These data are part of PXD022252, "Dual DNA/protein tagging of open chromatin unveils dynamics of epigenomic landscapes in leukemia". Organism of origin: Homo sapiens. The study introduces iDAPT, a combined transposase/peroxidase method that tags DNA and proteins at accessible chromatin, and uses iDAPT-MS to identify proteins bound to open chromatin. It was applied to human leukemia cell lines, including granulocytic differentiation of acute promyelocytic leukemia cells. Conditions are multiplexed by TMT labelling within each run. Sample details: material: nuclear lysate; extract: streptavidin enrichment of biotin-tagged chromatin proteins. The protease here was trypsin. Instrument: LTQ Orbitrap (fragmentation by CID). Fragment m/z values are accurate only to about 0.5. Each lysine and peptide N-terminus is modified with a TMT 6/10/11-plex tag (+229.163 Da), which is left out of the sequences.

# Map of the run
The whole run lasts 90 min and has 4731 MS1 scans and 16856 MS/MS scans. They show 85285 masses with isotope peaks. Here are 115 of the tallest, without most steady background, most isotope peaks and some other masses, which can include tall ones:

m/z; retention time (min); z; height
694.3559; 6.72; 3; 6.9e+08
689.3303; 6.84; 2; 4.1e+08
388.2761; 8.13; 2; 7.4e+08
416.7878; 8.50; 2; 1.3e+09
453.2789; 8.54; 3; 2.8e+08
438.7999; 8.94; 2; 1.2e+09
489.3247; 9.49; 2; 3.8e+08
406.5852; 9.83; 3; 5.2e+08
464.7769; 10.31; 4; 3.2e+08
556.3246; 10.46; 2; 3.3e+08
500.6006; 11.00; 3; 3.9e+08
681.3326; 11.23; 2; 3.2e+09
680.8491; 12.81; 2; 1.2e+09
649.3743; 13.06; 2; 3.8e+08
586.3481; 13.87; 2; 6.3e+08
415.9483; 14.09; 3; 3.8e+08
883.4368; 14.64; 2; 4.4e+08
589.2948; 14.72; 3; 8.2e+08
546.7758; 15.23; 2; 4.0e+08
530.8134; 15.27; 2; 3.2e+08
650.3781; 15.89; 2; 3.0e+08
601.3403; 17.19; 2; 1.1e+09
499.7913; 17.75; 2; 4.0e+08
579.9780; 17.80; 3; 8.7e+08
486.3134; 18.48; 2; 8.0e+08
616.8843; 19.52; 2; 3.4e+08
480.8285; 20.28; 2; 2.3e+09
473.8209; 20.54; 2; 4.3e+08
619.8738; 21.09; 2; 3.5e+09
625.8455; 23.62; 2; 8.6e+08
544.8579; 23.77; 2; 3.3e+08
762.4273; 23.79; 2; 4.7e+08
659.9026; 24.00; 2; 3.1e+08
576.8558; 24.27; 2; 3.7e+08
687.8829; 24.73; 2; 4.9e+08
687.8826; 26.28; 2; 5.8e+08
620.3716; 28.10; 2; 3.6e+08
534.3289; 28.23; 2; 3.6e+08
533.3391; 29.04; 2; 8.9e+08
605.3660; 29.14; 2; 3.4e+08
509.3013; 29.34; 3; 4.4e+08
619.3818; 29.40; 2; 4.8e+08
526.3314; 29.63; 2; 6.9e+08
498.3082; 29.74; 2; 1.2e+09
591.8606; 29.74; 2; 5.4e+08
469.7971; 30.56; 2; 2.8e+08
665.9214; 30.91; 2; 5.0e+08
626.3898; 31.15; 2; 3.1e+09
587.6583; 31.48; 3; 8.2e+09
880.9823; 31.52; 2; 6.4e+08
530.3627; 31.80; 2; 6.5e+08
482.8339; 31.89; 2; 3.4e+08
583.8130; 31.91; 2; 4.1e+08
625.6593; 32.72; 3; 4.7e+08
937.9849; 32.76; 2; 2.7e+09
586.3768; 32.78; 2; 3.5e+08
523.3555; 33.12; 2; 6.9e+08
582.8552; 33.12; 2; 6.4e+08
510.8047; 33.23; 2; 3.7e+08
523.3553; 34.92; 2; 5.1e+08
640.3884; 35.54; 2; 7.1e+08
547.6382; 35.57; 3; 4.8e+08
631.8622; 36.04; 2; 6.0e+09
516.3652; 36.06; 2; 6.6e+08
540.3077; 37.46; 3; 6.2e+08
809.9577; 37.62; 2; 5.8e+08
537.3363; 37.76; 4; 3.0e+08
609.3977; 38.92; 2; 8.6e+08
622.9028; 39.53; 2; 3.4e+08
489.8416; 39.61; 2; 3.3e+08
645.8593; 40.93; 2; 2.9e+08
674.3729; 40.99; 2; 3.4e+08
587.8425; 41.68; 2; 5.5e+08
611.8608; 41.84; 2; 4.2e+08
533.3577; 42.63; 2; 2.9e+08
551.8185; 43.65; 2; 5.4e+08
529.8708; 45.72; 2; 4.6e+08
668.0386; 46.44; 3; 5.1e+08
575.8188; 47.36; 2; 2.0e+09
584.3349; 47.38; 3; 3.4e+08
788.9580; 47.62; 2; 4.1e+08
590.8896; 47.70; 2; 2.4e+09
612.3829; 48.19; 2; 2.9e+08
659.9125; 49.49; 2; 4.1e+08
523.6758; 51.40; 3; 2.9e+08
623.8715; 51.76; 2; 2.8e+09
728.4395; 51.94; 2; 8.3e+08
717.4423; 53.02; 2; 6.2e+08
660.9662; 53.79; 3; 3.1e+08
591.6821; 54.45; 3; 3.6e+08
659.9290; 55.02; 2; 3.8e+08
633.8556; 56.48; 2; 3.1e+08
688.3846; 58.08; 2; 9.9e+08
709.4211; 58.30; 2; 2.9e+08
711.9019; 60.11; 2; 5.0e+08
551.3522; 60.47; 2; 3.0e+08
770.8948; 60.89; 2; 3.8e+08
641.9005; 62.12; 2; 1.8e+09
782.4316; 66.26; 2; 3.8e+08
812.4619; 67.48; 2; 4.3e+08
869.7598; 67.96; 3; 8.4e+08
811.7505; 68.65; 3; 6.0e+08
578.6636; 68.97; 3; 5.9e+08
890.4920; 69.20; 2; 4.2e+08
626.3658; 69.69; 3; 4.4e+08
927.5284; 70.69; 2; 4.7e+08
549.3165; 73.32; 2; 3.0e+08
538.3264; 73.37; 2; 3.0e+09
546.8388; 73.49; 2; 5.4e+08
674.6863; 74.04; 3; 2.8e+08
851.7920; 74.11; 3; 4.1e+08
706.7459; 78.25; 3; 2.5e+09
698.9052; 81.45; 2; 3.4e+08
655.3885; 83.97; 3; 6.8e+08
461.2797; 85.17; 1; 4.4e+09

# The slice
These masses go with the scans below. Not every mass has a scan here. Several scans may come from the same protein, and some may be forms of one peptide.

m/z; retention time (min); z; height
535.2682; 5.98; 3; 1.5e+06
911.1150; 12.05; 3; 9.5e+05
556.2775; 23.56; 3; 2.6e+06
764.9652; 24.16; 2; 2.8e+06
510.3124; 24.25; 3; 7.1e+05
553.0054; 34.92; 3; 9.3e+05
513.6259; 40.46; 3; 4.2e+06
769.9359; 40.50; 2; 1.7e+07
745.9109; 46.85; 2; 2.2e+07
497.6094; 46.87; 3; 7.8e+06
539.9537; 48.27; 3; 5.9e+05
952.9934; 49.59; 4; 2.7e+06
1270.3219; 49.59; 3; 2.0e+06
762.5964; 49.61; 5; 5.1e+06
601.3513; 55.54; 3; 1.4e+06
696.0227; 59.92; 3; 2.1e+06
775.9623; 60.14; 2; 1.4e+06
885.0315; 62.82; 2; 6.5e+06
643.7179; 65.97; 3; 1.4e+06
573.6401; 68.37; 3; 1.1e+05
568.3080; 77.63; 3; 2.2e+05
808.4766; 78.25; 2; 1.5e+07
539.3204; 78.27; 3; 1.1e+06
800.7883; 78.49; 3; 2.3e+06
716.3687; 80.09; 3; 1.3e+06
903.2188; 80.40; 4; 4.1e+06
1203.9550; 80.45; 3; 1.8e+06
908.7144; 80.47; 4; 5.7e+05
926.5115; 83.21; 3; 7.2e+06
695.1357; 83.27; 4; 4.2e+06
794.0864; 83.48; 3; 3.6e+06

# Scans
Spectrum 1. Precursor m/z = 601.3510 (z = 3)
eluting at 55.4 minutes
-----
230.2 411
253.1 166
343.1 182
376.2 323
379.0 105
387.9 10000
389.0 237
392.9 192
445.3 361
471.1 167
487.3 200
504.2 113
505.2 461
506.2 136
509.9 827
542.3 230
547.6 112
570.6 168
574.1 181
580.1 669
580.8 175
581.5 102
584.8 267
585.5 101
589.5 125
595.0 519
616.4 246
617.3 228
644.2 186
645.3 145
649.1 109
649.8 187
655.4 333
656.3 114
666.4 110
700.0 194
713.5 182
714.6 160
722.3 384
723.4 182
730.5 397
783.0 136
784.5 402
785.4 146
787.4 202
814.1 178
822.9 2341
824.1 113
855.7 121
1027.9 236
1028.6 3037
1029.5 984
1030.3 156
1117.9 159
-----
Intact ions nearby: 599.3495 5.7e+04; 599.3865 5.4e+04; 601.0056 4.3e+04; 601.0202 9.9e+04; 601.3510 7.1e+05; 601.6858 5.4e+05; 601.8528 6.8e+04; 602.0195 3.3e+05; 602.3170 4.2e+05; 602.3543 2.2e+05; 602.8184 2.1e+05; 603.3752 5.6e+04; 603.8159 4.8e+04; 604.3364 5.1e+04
Fragment annotation: y1 376.2, y2 505.2, y4^2 387.9, y5^2 445.3, y6^2 509.9, y10^2 730.5, b3 542.3, b4 655.4, b5 784.5, b7 1028.6, y2+i 506.2, b4+i 656.3, b5+i 785.4, b7+i 1029.5
Possible peptides: {"IQALEEDLREK": "99%"}

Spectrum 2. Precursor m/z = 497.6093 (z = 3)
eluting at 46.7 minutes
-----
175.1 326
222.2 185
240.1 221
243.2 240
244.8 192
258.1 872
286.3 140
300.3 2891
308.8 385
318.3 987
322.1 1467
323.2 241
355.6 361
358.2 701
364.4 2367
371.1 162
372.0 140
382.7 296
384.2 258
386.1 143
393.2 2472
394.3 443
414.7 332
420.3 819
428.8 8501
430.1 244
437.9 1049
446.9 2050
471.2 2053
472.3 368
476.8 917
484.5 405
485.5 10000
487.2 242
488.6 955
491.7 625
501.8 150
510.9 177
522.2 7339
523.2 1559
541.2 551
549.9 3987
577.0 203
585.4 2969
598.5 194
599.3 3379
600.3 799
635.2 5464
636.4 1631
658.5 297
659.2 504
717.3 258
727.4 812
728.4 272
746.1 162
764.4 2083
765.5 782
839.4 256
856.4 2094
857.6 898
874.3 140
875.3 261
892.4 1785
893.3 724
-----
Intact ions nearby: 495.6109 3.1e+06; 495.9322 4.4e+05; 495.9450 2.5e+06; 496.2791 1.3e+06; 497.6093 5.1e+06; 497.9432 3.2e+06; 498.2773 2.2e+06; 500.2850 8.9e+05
Fragment annotation: y1 175.1, y2 322.1, y3 393.2, y4 522.2, y5 635.2, y5^2 318.3, y6 764.4, y6^2 382.7, y7 892.4, y7^2 446.9, b1 358.2, b2 471.2, b3 599.3, b3^2 300.3, b4 727.4, b4^2 364.4, b5 856.4, b5^2 428.8, b6^2 485.5, b7^2 549.9, b8^2 585.4, y7-NH3 875.3, y7-H2O^2 437.9, b5-NH3 839.4, b6-H2O^2 or b6-NH3^2 476.8, y3+i 394.3, b2+i 472.3, y4+i 523.2, b3+i 600.3, b4+i 728.4, y6+i 765.5, b5+i 857.6, y7+i 893.3
Possible peptides: {"QLQQELEAFR": "99%"}

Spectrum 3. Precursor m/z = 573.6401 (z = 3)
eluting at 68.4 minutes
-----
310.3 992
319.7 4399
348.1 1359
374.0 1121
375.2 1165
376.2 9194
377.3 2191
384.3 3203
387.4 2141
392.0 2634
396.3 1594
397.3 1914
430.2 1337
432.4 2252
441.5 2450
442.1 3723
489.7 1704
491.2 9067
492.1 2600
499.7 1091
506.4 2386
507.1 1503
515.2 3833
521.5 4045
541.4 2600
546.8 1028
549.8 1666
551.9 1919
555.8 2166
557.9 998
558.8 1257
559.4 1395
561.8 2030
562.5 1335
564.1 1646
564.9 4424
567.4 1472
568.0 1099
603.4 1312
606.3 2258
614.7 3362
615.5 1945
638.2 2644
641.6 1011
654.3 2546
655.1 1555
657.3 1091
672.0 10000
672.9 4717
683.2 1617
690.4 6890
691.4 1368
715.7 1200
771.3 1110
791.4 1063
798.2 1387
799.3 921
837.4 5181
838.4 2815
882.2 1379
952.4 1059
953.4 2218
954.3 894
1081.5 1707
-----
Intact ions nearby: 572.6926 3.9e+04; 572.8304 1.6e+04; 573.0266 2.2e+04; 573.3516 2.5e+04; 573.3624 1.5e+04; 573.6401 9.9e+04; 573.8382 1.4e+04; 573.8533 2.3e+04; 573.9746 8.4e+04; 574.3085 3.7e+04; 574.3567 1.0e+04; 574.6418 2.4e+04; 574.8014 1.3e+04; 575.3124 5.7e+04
Fragment annotation: y1 376.2, y2 491.2, y3 638.2, y3^2 319.7, y4^2 384.3, y5 882.2, y5^2 442.1, y6^2 515.2, b2 430.2, b4 690.4, b5 837.4, b6 952.4, b7 1081.5, b7^2 541.4, b8^2 614.7, b9^2 672.0, y1+i 377.3, y2+i 492.1, b4+i 691.4, b5+i 838.4
Possible peptides: {"SIFIFDEM[+15.9949]DK": "80%", "SLFLFDEM[+15.9949]DK": "15%"}

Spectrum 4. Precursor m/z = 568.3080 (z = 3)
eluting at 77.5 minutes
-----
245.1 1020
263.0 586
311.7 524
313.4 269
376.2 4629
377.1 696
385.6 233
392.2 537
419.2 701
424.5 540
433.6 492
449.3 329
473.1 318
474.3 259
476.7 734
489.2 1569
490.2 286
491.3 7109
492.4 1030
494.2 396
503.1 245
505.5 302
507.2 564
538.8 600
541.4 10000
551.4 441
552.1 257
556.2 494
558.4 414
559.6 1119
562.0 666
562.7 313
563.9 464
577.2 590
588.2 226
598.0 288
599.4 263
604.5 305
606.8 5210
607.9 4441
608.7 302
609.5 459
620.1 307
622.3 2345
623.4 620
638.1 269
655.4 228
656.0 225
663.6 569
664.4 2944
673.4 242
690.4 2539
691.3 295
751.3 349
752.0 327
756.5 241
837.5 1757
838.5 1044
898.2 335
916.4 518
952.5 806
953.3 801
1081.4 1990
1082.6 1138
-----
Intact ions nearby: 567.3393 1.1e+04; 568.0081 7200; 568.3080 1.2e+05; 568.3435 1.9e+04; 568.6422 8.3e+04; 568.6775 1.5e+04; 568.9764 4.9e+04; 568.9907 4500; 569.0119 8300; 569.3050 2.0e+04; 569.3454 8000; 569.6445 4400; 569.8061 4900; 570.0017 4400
Fragment annotation: y1 376.2, y2 491.3, y3 622.3, y4 751.3, y6^2 507.2, y7^2 563.9, b3 577.2, b4 690.4, b5 837.5, b5^2 419.2, b6 952.5, b6^2 476.7, b7 1081.4, b7^2 541.4, b8^2 606.8, b9^2 664.4, y1+i 377.1, y2+i 492.4, y3+i 623.4, b4+i 691.3, b5+i 838.5, b7+i 1082.6
Possible peptides: {"SIFIFDEMDK": "80%", "SLFLFDEMDK": "15%"}

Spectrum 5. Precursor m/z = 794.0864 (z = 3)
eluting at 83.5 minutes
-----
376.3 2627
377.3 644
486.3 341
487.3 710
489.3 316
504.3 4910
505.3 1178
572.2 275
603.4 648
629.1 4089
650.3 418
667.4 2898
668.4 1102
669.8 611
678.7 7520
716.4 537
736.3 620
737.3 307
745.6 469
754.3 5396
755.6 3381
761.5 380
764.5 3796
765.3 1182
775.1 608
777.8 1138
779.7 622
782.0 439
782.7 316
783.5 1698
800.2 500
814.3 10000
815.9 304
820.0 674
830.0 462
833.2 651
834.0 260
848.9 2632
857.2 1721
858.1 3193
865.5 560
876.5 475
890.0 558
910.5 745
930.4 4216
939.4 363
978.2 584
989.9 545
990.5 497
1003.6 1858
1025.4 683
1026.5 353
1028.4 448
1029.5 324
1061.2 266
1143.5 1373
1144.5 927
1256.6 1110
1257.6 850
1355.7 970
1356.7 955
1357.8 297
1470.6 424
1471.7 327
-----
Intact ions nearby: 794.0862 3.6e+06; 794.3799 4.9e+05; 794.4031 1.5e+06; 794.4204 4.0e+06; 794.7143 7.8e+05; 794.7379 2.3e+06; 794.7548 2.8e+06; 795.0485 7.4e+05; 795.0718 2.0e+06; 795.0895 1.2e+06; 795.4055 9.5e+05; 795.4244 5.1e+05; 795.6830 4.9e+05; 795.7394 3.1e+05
Fragment annotation: y1 376.3, y2 504.3, y3 667.4, y4 754.3, y6 910.5, y7 1025.4, b5 865.5, b6 1028.4, b7 1143.5, b8 1256.6, b8^2 629.1, b9 1355.7, b9^2 678.7, b10 1470.6, b11^2 764.5, b12^2 814.3, b13^2 857.2, y2-H2O 486.3, y2-NH3 487.3, b11-H2O^2 755.6, y1+i 377.3, y2+i 505.3, y3+i 668.4, y7+i 1026.5, b6+i 1029.5, b7+i 1144.5, b8+i 1257.6, b9+i 1356.7, b10+i 1471.7
Possible peptides: {"PFLDYYDLVDGVSYQK": "99%"}

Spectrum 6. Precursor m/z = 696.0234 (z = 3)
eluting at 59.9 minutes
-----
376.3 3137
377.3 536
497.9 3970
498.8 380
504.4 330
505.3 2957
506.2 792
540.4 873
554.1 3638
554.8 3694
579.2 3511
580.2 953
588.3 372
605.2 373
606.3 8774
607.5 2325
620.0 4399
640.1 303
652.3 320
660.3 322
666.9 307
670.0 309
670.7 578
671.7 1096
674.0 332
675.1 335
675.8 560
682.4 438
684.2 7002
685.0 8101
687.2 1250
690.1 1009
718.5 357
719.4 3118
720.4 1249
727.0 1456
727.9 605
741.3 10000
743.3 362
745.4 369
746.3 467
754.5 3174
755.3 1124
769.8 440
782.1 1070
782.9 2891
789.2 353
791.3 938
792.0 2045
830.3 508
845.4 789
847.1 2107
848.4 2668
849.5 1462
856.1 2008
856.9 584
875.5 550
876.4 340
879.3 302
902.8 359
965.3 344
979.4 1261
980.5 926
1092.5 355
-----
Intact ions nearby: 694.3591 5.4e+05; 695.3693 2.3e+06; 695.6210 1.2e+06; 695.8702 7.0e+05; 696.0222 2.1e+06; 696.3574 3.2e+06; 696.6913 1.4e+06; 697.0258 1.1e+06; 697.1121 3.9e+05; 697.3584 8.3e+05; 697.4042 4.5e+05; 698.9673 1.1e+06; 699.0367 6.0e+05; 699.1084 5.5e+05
Fragment annotation: y1 376.3, y2 505.3, y3 606.3, y4 719.4, y5 848.4, y6 979.4, y7 1092.5, y10^2 754.5, b3 579.2, b5 879.3, b6^2 497.9, b7^2 554.1, b8^2 620.0, b9^2 684.2, b10^2 741.3, b11^2 791.3, b12^2 856.1, y3-H2O 588.3, p-H2O^3 690.1, y1+i 377.3, y2+i 506.2, b3+i 580.2, y4+i 720.4, y5+i 849.5, y6+i 980.5
Possible peptides: {"YADYHDLMEITEK": "99%"}

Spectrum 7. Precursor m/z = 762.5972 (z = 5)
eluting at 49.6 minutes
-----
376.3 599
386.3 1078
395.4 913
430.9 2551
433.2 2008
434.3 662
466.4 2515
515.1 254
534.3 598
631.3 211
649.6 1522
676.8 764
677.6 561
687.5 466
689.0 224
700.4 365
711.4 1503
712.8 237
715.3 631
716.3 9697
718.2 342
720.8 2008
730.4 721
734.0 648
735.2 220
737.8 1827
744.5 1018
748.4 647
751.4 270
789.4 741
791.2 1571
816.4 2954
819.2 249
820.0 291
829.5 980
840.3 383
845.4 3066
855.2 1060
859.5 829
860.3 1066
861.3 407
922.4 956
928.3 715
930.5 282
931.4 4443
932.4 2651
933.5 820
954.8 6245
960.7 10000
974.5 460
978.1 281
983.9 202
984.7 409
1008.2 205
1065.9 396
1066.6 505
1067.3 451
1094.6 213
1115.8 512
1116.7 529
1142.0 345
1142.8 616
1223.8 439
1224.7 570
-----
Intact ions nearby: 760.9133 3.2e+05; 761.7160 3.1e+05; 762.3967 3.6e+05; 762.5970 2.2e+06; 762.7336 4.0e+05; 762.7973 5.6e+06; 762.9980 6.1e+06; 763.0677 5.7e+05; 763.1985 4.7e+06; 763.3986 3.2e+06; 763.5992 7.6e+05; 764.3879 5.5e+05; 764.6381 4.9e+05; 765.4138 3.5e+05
Fragment annotation: y1 376.3, y2 433.2, y3 534.3, y5 748.4, y12^2 715.3, b5 789.4, b6 860.3, b6^2 430.9, b7 931.4, b10 1224.7, b17^2 1142.0, y5-H2O 730.4, y2+i 434.3, b6+i 861.3, b7+i 932.4
Possible peptides: {"EEETAAAPPVEEGEEQKPPAAEELAVDTGK": "99%"}

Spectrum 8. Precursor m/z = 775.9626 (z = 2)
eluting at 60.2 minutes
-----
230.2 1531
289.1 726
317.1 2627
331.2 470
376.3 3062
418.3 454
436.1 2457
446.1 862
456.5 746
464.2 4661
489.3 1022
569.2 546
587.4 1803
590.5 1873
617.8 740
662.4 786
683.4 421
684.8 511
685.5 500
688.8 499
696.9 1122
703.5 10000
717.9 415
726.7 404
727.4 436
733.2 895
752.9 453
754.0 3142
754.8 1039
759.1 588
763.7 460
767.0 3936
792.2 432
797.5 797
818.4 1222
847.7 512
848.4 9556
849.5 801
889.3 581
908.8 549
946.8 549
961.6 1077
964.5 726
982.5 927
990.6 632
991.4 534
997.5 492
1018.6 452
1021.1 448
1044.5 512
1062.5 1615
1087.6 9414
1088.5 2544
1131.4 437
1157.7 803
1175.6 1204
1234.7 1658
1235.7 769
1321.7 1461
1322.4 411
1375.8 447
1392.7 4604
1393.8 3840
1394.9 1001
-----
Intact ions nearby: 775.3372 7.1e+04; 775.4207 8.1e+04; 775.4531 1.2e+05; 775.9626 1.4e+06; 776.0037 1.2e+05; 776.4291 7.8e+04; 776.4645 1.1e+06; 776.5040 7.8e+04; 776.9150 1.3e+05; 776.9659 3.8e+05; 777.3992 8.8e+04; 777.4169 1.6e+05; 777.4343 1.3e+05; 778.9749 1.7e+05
Fragment annotation: y1 376.3, y2 489.3, y3 590.5, y4 703.5, y5 818.4, y7 990.6, y8 1087.6, y9 1234.7, y9^2 617.8, b1 317.1, b2 464.2, b4 662.4, b5 733.2, b6 848.4, b7 961.6, b8 1062.5, b9 1175.6, y4-H2O 685.5, b2-H2O 446.1, b8-H2O 1044.5, b9-H2O 1157.7, a1 289.1, a2 436.1, p-H2O^2 767.0, b6+i 849.5, y8+i 1088.5, y9+i 1235.7
Possible peptides: {"SFPTADLTLK": "99%"}

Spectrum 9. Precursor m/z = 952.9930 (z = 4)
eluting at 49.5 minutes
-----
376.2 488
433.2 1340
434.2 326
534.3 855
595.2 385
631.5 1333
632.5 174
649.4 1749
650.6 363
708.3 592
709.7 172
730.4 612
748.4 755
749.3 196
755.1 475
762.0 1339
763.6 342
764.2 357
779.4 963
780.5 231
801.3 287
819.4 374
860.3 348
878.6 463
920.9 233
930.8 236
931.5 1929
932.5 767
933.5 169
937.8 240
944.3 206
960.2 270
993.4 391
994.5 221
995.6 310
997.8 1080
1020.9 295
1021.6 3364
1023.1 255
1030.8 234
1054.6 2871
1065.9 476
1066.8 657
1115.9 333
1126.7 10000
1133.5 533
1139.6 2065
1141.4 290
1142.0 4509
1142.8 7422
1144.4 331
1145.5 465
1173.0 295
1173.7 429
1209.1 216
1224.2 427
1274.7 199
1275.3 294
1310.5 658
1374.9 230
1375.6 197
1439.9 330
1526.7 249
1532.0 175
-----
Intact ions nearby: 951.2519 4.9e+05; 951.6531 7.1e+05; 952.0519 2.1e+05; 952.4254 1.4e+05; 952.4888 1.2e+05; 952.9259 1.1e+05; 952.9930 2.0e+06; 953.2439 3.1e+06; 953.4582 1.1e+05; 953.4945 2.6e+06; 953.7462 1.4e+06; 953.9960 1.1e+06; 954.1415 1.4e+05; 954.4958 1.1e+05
The same neutral mass as scan 7, in a different charge state and at about the same time. Recurring here: scan 7's b6, b7, b17^2, y1, y2, y3 and y5.
Fragment annotation: y1 376.2, y2 433.2, y3 534.3, y4 649.4, y5 748.4, y10^2 631.5, y13 1526.7, y23^2 1439.9, b6 860.3, b7 931.5, b17^2 1142.0, y5-H2O 730.4, y15-H2O^2 997.8, y17-H2O^2 1126.7, y2+i 434.2, y5+i 749.3
Possible peptides: {"EEETAAAPPVEEGEEQKPPAAEELAVDTGK": "99%"}

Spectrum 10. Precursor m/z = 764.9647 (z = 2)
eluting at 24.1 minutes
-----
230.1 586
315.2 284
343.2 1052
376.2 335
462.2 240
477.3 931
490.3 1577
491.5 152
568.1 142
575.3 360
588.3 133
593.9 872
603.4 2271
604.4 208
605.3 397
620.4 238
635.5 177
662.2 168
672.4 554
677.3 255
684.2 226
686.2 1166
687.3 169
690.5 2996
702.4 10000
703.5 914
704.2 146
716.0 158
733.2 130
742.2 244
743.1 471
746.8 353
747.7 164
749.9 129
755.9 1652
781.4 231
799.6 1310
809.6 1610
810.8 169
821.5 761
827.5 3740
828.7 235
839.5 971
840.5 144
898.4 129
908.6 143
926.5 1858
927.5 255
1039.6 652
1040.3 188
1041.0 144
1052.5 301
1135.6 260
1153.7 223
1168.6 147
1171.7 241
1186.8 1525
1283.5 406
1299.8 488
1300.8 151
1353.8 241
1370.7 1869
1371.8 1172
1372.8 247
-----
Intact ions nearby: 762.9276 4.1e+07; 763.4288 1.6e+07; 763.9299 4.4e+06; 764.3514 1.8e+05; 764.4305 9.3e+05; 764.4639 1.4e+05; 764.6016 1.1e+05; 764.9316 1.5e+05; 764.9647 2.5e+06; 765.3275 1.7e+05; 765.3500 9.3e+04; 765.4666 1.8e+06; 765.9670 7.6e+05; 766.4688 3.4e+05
Fragment annotation: y1 376.2, y2 477.3, y3 605.3, y4 702.4, y5 839.5, y6 926.5, y7 1039.6, y8 1186.8, y8^2 593.9, b1 343.2, b2 490.3, b3 603.4, b4 690.5, b5 827.5, b7 1052.5, b8 1153.7, y5-H2O 821.5, b4-H2O 672.4, b5-H2O 809.6, b8-H2O 1135.6, a1 315.2, a2 462.2, a3 575.3, p-H2O^2 755.9, b3+i 604.4, y4+i 703.5, y5+i 840.5, y6+i 927.5
Possible peptides: {"LFLSHPQTK": "99%"}

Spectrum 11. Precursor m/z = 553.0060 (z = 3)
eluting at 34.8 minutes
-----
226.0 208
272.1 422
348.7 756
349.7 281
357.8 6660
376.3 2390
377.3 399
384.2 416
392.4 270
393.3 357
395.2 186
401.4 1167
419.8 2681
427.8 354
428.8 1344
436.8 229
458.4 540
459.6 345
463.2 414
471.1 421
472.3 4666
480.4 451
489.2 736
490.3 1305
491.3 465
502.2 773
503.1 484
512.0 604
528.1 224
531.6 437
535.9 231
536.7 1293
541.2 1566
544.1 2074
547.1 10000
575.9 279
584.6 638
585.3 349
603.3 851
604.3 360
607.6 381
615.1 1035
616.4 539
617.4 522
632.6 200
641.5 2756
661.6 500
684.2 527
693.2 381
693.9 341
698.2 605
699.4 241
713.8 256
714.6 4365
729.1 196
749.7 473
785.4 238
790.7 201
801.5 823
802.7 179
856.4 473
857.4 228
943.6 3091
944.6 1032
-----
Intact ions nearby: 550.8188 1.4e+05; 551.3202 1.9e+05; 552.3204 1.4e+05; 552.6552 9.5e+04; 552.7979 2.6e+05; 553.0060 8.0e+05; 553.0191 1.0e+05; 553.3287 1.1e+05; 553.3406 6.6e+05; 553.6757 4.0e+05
Fragment annotation: y1 376.3, y2 489.2, y4 714.6, y4^2 357.8, y5 801.5, y5^2 401.4, y6^2 436.8, y7^2 480.4, y8^2 536.7, b4 585.3, b6 785.4, b7^2 428.8, b8 943.6, b8^2 472.3, b11^2 641.5, b7-H2O^2 419.8, p-H2O^3 547.1, y1+i 377.3, y5+i 802.7, b8+i 944.6
Possible peptides: {"NAVALSASPQLK": "99%"}

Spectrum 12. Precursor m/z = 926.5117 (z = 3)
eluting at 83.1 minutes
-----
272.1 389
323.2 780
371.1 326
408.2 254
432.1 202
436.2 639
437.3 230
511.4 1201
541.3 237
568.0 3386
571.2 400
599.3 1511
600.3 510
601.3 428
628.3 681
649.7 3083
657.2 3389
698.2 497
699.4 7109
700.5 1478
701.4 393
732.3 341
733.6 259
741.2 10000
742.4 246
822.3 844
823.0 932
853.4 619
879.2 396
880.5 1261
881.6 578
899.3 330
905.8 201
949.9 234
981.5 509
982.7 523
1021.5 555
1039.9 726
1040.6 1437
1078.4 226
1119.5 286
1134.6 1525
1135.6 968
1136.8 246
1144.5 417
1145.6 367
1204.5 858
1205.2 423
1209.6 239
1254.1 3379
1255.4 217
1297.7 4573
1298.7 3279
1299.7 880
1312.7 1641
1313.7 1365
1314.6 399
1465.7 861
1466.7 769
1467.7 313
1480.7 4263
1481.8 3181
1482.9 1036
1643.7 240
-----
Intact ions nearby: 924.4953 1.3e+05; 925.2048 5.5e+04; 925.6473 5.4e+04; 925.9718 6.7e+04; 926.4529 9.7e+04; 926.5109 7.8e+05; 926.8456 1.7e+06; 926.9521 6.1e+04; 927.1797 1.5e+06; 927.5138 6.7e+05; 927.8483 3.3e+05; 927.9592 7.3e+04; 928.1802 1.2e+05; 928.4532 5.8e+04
Fragment annotation: y2 272.1, y3 371.1, y5 541.3, y8 880.5, y9 981.5, y10 1144.5, y12 1312.7, y12^2 657.2, y14 1480.7, y14^2 741.2, y15 1643.7, y15^2 822.3, y16^2 879.2, y20^2 1039.9, b2 432.1, b4 628.3, b5 699.4, b7 853.4, b9 1021.5, b9^2 511.4, b10 1134.6, b10^2 568.0, b11 1297.7, b13 1465.7, b13^2 733.6, b22^2 1204.5, b23^2 1254.1, y19-H2O^2 982.7, b5+i 700.5, y8+i 881.6, b10+i 1135.6, y10+i 1145.6, b11+i 1298.7, y12+i 1313.7, b13+i 1466.7, y14+i 1481.8
Possible peptides: {"AMPVAPGPALYPAPAYTPELGLVPR": "99%"}

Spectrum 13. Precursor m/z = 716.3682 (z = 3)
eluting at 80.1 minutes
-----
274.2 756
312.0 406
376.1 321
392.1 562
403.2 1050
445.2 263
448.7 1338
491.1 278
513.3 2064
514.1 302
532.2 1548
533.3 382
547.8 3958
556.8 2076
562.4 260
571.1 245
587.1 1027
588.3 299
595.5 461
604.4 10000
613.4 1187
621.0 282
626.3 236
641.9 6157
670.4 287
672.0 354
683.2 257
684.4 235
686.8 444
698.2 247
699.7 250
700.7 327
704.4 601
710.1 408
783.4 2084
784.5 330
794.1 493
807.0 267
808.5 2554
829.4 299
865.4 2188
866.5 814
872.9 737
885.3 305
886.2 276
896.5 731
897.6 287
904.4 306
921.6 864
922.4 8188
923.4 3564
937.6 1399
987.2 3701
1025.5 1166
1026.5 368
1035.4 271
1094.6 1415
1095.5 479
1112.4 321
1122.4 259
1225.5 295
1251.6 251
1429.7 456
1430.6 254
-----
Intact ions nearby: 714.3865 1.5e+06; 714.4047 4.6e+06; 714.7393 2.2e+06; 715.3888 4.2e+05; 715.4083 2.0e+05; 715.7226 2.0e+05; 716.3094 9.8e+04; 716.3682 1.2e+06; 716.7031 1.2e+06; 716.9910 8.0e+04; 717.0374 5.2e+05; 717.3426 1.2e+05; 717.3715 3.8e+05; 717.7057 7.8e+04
Fragment annotation: y2 274.2, y3 403.2, y4 532.2, y6 865.4, y7 922.4, y8 1035.4, y9 1122.4, y10 1251.6, y10^2 626.3, b3 587.1, b5 783.4, b6 896.5, b6^2 448.7, b7 1025.5, b7^2 513.3, b8 1112.4, b8^2 556.8, b9 1225.5, b9^2 613.4, b10^2 641.9, b11 1429.7, b12^2 808.5, b13^2 872.9, b14^2 937.6, b15^2 987.2, y7-H2O 904.4, b8-H2O 1094.6, b8-H2O^2 547.8, b9-H2O^2 604.4, y4+i 533.3, b3+i 588.3, b5+i 784.5, y6+i 866.5, b6+i 897.6, y7+i 923.4, b7+i 1026.5, b11+i 1430.6
Possible peptides: {"DNQPVLESLGFWEEVR": "99%"}

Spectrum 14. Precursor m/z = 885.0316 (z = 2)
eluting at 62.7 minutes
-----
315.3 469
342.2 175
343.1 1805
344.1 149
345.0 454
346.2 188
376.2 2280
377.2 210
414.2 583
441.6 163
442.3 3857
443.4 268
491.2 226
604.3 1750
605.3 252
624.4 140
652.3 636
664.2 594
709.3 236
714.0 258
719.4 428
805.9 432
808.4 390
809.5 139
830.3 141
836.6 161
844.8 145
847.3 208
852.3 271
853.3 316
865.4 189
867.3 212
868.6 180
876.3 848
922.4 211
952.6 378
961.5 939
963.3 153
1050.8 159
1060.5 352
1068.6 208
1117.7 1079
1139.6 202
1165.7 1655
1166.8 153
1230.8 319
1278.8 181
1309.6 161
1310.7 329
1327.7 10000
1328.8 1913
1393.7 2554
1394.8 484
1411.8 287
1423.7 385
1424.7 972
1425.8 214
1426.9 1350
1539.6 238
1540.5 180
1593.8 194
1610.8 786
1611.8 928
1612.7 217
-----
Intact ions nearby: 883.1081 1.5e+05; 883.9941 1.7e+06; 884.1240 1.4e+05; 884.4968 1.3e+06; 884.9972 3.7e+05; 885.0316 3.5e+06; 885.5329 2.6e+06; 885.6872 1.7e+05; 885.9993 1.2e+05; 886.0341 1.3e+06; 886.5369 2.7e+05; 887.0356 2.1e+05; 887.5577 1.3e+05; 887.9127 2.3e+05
Fragment annotation: y1 376.2, y2 491.2, y3 604.3, y4 719.4, y5 847.3, y6 961.5, y7 1060.5, y8 1117.7, y9 1230.8, y10 1327.7, y10^2 664.2, y11 1426.9, y11^2 714.0, b1 343.1, b2 442.3, b4 652.3, b5 709.3, b6 808.4, b7 922.4, b9 1165.7, b11 1393.7, y10-NH3 1310.7, a1 315.3, a2 414.2, p-H2O^2 876.3, y1+i 377.2, b2+i 443.4, y3+i 605.3, b6+i 809.5, b9+i 1166.8, y10+i 1328.8, b11+i 1394.8
Possible peptides: {"LVPLGVNQDLDK": "99%"}

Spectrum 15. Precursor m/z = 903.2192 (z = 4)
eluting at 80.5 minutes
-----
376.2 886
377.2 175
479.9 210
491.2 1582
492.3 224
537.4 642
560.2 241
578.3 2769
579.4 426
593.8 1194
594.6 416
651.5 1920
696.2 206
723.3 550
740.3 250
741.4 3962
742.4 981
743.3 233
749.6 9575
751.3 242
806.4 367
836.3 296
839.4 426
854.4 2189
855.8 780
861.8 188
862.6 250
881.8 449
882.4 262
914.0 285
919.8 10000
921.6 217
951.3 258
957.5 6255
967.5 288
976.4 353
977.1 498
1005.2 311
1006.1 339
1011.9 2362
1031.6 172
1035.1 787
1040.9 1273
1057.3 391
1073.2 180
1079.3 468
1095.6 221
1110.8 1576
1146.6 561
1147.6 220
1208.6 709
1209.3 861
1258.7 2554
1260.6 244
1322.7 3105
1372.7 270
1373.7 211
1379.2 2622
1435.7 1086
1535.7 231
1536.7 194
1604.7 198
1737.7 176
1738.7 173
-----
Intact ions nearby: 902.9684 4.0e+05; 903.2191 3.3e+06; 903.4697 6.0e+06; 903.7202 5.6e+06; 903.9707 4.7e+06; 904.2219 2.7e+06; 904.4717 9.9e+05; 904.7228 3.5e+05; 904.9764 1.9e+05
Fragment annotation: y1 376.2, y2 491.2, y3 578.3, y4 741.4, y5 854.4, y7 1095.6, b6^2 479.9, b7^2 537.4, b8^2 593.8, b9^2 651.5, b11^2 749.6, b15^2 976.4, b16^2 1005.2, b18^2 1110.8, b20^2 1208.6, b23^2 1379.2, b24^2 1435.7, y3-H2O 560.2, y4-H2O 723.3, y1+i 377.2, y2+i 492.3, y3+i 579.4, y4+i 742.4
Possible peptides: {"DRAEWADIDPVPQNDGPNPVVQIIYSDK": "99%"}

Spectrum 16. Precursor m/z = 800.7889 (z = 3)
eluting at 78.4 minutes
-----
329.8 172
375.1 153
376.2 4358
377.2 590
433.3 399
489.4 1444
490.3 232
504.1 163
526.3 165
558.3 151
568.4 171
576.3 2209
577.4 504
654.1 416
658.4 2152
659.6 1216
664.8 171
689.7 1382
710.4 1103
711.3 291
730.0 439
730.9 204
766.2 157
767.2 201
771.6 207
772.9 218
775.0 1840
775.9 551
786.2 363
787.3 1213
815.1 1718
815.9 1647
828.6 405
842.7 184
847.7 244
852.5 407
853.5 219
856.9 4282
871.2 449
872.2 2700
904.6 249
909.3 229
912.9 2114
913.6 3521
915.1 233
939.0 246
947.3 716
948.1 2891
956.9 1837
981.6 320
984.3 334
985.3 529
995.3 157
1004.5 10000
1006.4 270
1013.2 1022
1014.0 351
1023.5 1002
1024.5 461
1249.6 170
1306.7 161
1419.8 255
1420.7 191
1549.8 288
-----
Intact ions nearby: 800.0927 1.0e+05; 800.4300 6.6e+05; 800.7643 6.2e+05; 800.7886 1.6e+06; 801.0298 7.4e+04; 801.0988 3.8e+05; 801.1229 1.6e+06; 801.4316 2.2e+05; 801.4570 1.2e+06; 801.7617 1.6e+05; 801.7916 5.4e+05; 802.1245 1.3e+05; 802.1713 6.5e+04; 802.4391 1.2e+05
Fragment annotation: y1 376.2, y2 489.4, y3 576.3, y5 852.5, y6 981.6, y10^2 689.7, b8 1023.5, b10 1249.6, b11 1306.7, b11^2 654.1, b12 1419.8, b12^2 710.4, b13^2 775.0, b14^2 856.9, b15^2 912.9, b16^2 956.9, b17^2 1013.2, b8-NH3 1006.4, b17-H2O^2 1004.5, y1+i 377.2, y2+i 490.3, y3+i 577.4, y5+i 853.5, b8+i 1024.5, b12+i 1420.7
Possible peptides: {"GPLANLNNPEGLEYLSIK": "99%"}

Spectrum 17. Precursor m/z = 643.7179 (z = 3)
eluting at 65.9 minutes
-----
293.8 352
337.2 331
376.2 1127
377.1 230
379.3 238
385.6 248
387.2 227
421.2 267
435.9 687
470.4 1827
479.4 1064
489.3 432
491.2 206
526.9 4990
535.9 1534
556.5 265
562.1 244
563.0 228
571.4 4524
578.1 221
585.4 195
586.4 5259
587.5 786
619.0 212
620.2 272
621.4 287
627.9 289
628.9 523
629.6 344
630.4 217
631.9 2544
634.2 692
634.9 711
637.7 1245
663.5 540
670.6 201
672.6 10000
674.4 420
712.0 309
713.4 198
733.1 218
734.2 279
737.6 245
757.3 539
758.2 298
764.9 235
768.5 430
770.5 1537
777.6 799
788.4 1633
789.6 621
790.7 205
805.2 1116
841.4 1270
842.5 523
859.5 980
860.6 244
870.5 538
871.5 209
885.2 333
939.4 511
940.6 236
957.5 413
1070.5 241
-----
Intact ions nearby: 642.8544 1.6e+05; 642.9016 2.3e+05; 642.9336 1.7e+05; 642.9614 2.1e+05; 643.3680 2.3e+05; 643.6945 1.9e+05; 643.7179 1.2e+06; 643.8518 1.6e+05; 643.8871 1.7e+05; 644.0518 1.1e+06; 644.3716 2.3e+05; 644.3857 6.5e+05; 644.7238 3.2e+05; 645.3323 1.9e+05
Fragment annotation: y1 376.2, y2 489.3, y3 586.4, y5 788.4, y6 859.5, b5 757.3, b6 870.5, b7 957.5, b7^2 479.4, b8 1070.5, b8^2 535.9, b9^2 571.4, b11^2 672.6, y6-H2O 841.4, b7-H2O^2 470.4, b8-H2O^2 526.9, p-H2O^3 637.7, y1+i 377.1, y3+i 587.5, b5+i 758.2, y6-H2O+i 842.5, y6+i 860.6, b6+i 871.5
Possible peptides: {"AQSLQLSLADSPLK": "99%"}

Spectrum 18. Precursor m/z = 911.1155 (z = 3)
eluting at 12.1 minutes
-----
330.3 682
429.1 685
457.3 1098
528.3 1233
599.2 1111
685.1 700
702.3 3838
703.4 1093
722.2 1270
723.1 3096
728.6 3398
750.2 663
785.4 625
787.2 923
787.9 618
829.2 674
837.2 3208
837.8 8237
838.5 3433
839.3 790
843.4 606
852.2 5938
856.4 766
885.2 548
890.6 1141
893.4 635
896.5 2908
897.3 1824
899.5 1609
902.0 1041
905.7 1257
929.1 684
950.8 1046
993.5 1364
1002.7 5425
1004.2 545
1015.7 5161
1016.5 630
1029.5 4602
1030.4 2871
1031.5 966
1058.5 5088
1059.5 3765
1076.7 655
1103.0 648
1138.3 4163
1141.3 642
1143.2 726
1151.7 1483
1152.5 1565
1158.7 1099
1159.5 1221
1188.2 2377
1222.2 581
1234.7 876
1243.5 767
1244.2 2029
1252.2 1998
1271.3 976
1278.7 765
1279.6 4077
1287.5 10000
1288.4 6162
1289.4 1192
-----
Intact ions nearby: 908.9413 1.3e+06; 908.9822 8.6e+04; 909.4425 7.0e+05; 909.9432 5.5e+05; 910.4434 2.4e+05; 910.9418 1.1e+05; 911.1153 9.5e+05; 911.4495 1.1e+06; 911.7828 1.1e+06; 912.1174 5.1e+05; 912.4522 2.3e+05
Fragment annotation: y7 702.3, y10 1029.5, y11 1158.7, y12 1287.5, y13^2 722.2, y15^2 837.8, y19^2 1002.7, y21^2 1103.0, y22^2 1138.3, b3 457.3, b4 528.3, b5 599.2, b7 785.4, b8 856.4, b10 1058.5, b11 1159.5, b13^2 723.1, b15^2 852.2, b17^2 950.8, b18^2 1015.7, b21^2 1151.7, b23^2 1243.5, y19-H2O^2 993.5, b23-H2O^2 1234.7, a2 330.3, b14^2 or y14^2 787.2, y7+i 703.4, y10+i 1030.4, b10+i 1059.5, y12+i 1288.4
Possible peptides: {"GAVAAEGASDTEREEPTESQGLAAR": "99%"}

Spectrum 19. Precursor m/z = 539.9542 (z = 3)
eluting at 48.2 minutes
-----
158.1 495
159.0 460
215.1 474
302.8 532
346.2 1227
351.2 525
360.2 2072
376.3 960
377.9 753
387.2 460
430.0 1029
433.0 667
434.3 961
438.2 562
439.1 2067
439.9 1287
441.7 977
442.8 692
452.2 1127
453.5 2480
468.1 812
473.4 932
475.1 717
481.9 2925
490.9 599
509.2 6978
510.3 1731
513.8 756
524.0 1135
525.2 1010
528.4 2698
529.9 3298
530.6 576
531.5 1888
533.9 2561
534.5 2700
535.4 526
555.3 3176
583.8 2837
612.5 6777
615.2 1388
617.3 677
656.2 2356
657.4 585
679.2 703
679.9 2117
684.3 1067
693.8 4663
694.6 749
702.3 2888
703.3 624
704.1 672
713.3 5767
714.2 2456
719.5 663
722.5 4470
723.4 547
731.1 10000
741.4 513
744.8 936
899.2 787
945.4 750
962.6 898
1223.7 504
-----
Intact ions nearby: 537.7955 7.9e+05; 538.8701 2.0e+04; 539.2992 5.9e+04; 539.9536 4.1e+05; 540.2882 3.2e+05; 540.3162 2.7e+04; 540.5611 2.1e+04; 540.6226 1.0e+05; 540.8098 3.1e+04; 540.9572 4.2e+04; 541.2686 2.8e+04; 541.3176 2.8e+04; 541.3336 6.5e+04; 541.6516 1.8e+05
Fragment annotation: y4 452.2, y5 509.2, y6 656.2, y7 713.3, y8 899.2, b4 719.5, b4^2 360.2, b5^2 453.5, b6 962.6, b6^2 481.9, b7^2 555.3, b8^2 583.8, b9 1223.7, b9^2 612.5, b10^2 693.8, b11^2 722.5, y1-NH3 158.1, y2-NH3 215.1, y4-H2O 434.3, b2-NH3 468.1, b3-NH3 615.2, b4-NH3 702.3, b6-NH3 945.4, p-H2O^3 533.9, y5+i 510.3, y6+i 657.4, b4-NH3+i 703.3, y7+i 714.2
Possible peptides: {"RVFSWGFGGYGR": "99%"}

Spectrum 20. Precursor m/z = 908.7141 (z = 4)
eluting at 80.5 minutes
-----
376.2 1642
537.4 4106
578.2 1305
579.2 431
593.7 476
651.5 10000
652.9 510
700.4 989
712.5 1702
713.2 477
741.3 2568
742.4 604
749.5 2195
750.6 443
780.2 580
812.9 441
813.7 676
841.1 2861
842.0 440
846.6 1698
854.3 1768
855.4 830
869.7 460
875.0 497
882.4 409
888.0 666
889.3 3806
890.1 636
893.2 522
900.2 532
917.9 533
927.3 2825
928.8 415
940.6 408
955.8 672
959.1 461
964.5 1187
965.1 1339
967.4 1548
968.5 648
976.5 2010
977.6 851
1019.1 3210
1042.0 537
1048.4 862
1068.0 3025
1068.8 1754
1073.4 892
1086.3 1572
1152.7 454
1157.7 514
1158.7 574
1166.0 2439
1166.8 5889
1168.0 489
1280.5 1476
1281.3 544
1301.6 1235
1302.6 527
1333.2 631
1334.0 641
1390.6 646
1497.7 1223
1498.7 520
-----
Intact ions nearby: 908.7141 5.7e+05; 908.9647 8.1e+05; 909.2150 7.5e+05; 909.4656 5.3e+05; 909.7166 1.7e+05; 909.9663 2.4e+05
Fragment annotation: nothing assigned
Possible peptides: no peptide assigned

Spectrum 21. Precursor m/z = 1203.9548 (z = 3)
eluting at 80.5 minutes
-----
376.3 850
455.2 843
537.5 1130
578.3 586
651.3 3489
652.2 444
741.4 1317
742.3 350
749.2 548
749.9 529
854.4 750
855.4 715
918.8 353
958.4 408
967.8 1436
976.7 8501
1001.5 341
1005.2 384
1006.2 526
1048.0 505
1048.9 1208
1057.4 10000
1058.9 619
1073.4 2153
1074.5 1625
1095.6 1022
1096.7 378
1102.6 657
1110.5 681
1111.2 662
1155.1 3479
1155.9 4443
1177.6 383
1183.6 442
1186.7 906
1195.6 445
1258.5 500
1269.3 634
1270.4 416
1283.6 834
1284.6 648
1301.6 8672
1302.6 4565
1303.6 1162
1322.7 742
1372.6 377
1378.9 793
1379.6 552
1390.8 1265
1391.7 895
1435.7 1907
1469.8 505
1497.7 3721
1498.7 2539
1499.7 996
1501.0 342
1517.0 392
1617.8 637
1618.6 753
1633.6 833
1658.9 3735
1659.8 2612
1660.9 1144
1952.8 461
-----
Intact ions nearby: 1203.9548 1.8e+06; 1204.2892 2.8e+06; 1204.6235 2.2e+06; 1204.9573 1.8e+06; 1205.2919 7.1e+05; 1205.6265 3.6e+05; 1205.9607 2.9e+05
Same neutral mass as scan 15, at another charge and at about the same time. The peaks in common include scan 15's b16^2, b18^2, b23^2, y1, y3, y4, y5 and y7.
Fragment annotation: y1 376.3, y3 578.3, y4 741.4, y5 854.4, y7 1095.6, y10 1390.8, y13 1658.9, y17^2 1057.4, y19^2 1155.1, y21^2 1269.3, y27^2 1633.6, b6 958.4, b7 1073.4, b7^2 537.5, b8 1186.7, b9 1301.6, b9^2 651.3, b11 1497.7, b14^2 918.8, b15^2 976.7, b16^2 1005.2, b18^2 1110.5, b23^2 1378.9, b25^2 1517.0, b27^2 1617.8, y8-NH3 1177.6, y10-H2O 1372.6, y17-H2O^2 1048.0, b9-H2O 1283.6, a11 1469.8, y4+i 742.3, b7+i 1074.5, y7+i 1096.7, b9+i 1302.6, y10+i 1391.7, b11+i 1498.7, y13+i 1659.8
Possible peptides: {"DRAEWADIDPVPQNDGPNPVVQIIYSDK": "99%"}

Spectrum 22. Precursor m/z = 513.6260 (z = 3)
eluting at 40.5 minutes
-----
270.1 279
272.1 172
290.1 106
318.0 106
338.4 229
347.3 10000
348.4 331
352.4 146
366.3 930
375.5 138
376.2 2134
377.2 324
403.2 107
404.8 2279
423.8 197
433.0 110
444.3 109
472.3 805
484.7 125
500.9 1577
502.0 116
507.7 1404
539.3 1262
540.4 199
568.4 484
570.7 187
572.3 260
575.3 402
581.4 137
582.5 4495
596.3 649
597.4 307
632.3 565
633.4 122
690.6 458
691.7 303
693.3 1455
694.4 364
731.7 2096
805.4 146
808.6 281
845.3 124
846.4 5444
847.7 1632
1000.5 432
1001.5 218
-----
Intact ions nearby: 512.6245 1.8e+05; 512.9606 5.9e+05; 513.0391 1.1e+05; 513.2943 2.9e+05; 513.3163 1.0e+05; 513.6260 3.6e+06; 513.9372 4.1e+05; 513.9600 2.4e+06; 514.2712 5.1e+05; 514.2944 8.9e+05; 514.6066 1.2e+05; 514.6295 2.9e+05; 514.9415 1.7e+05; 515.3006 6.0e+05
Fragment annotation: y1 376.2, y2 539.3, y2^2 270.1, y3 596.3, y4 693.3, y4^2 347.3, y5^2 404.8, b2 444.3, b3 575.3, b4 632.3, b5^2 366.3, b6 846.4, b7^2 472.3, b8 1000.5, b8^2 500.9, b9^2 582.5, p-H2O^3 507.7, y1+i 377.2, y2+i 540.4, y3+i 597.4, b4+i 633.4, y4+i 694.4, b8+i 1001.5
Possible peptides: {"TLMGVDPGYK": "99%"}

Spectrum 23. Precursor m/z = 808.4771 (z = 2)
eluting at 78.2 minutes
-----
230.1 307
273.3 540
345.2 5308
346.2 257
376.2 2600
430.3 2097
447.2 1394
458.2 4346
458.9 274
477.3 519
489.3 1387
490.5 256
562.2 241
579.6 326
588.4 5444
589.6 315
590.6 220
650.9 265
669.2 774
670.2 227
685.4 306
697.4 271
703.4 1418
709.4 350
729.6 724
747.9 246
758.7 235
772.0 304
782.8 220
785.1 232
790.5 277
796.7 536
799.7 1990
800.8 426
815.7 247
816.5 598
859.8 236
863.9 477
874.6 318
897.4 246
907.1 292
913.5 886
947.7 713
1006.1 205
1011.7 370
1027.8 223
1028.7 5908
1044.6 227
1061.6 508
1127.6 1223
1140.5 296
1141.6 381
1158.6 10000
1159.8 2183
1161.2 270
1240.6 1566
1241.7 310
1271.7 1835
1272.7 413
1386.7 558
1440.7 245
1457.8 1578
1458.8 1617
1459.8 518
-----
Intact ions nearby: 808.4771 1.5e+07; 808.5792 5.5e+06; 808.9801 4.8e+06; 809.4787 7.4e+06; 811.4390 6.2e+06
Fragment annotation: y1 376.2, y2 489.3, y3 588.4, y4 703.4, y5 816.5, y7 1061.6, y8 1158.6, y9 1271.7, b1 345.2, b2 458.2, b4 669.2, b6 913.5, b8 1127.6, b9 1240.6, y4-H2O 685.4, y7-NH3 1044.6, y8-H2O 1140.5, y8-NH3 1141.6, a2 430.3, p-H2O^2 799.7, y2+i 490.5, b4+i 670.2, y8+i 1159.8, b9+i 1241.7, y9+i 1272.7
Possible peptides: {"DIPNMLDVLK": "99%"}

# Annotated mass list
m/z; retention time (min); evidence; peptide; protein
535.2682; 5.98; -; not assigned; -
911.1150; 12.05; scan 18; GAVAAEGASDTEREEPTESQGLAAR; PHRF1
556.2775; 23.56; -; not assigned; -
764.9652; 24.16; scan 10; LFLSHPQTK; HBZ (or a close relative)
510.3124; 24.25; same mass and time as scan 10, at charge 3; LFLSHPQTK; HBZ (or a close relative)
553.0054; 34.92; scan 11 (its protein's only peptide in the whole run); NAVALSASPQLK; TOPBP1 (rests on one peptide)
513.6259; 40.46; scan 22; TLMGVDPGYK; SRBD1
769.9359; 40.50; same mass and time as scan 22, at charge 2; TLMGVDPGYK; SRBD1
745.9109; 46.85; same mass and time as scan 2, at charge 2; QLQQELEAFR; PTPN23
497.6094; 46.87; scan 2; QLQQELEAFR; PTPN23
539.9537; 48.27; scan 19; RVFSWGFGGYGR; RCC2
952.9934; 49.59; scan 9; EEETAAAPPVEEGEEQKPPAAEELAVDTGK; NCOR2
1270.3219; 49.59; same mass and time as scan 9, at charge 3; EEETAAAPPVEEGEEQKPPAAEELAVDTGK; NCOR2
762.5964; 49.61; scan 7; EEETAAAPPVEEGEEQKPPAAEELAVDTGK; NCOR2
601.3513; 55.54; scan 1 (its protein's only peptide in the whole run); IQALEEDLREK; CDK5RAP2 (rests on one peptide)
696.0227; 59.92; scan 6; YADYHDLMEITEK; KARS1
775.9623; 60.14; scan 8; SFPTADLTLK; PRRC2B
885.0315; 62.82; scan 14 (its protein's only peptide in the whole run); LVPLGVNQDLDK; BRPF1 (rests on one peptide)
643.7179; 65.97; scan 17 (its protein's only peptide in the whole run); AQSLQLSLADSPLK; CCDC71 (rests on one peptide)
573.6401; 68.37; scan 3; SIFIFDEM[+15.9949]DK (I or L uncertain); TOR1A (or a close relative)
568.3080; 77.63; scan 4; SIFIFDEMDK (I or L uncertain); TOR1A (or a close relative)
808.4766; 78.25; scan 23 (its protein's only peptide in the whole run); DIPNMLDVLK; MTFR2 (rests on one peptide)
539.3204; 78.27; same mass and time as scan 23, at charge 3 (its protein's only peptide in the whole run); DIPNMLDVLK; MTFR2 (rests on one peptide)
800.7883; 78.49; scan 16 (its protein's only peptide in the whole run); GPLANLNNPEGLEYLSIK; SLC10A7 (rests on one peptide)
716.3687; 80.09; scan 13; DNQPVLESLGFWEEVR; THADA
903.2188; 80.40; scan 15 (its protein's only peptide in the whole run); DRAEWADIDPVPQNDGPNPVVQIIYSDK; FNTA (rests on one peptide)
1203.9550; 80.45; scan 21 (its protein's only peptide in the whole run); DRAEWADIDPVPQNDGPNPVVQIIYSDK; FNTA (rests on one peptide)
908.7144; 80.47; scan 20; not assigned; -
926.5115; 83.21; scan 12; AMPVAPGPALYPAPAYTPELGLVPR; PTPN23
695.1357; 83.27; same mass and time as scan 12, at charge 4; AMPVAPGPALYPAPAYTPELGLVPR; PTPN23
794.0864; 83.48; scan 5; PFLDYYDLVDGVSYQK; TOR1A

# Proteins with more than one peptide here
- Scans 2 and 12: 2 peptides of Tyrosine-protein phosphatase non-receptor type 23 (PTPN23, Q9H3S7). These scans cover residues 812-836 and 1173-1182 of its 1636 residues.
- Scans 3, 4 and 5: 2 peptides of Torsin-1A (TOR1A, O14656). These scans cover residues 165-174 and 185-200 of its 332 residues. 1 of the peptides could also come from a close relative.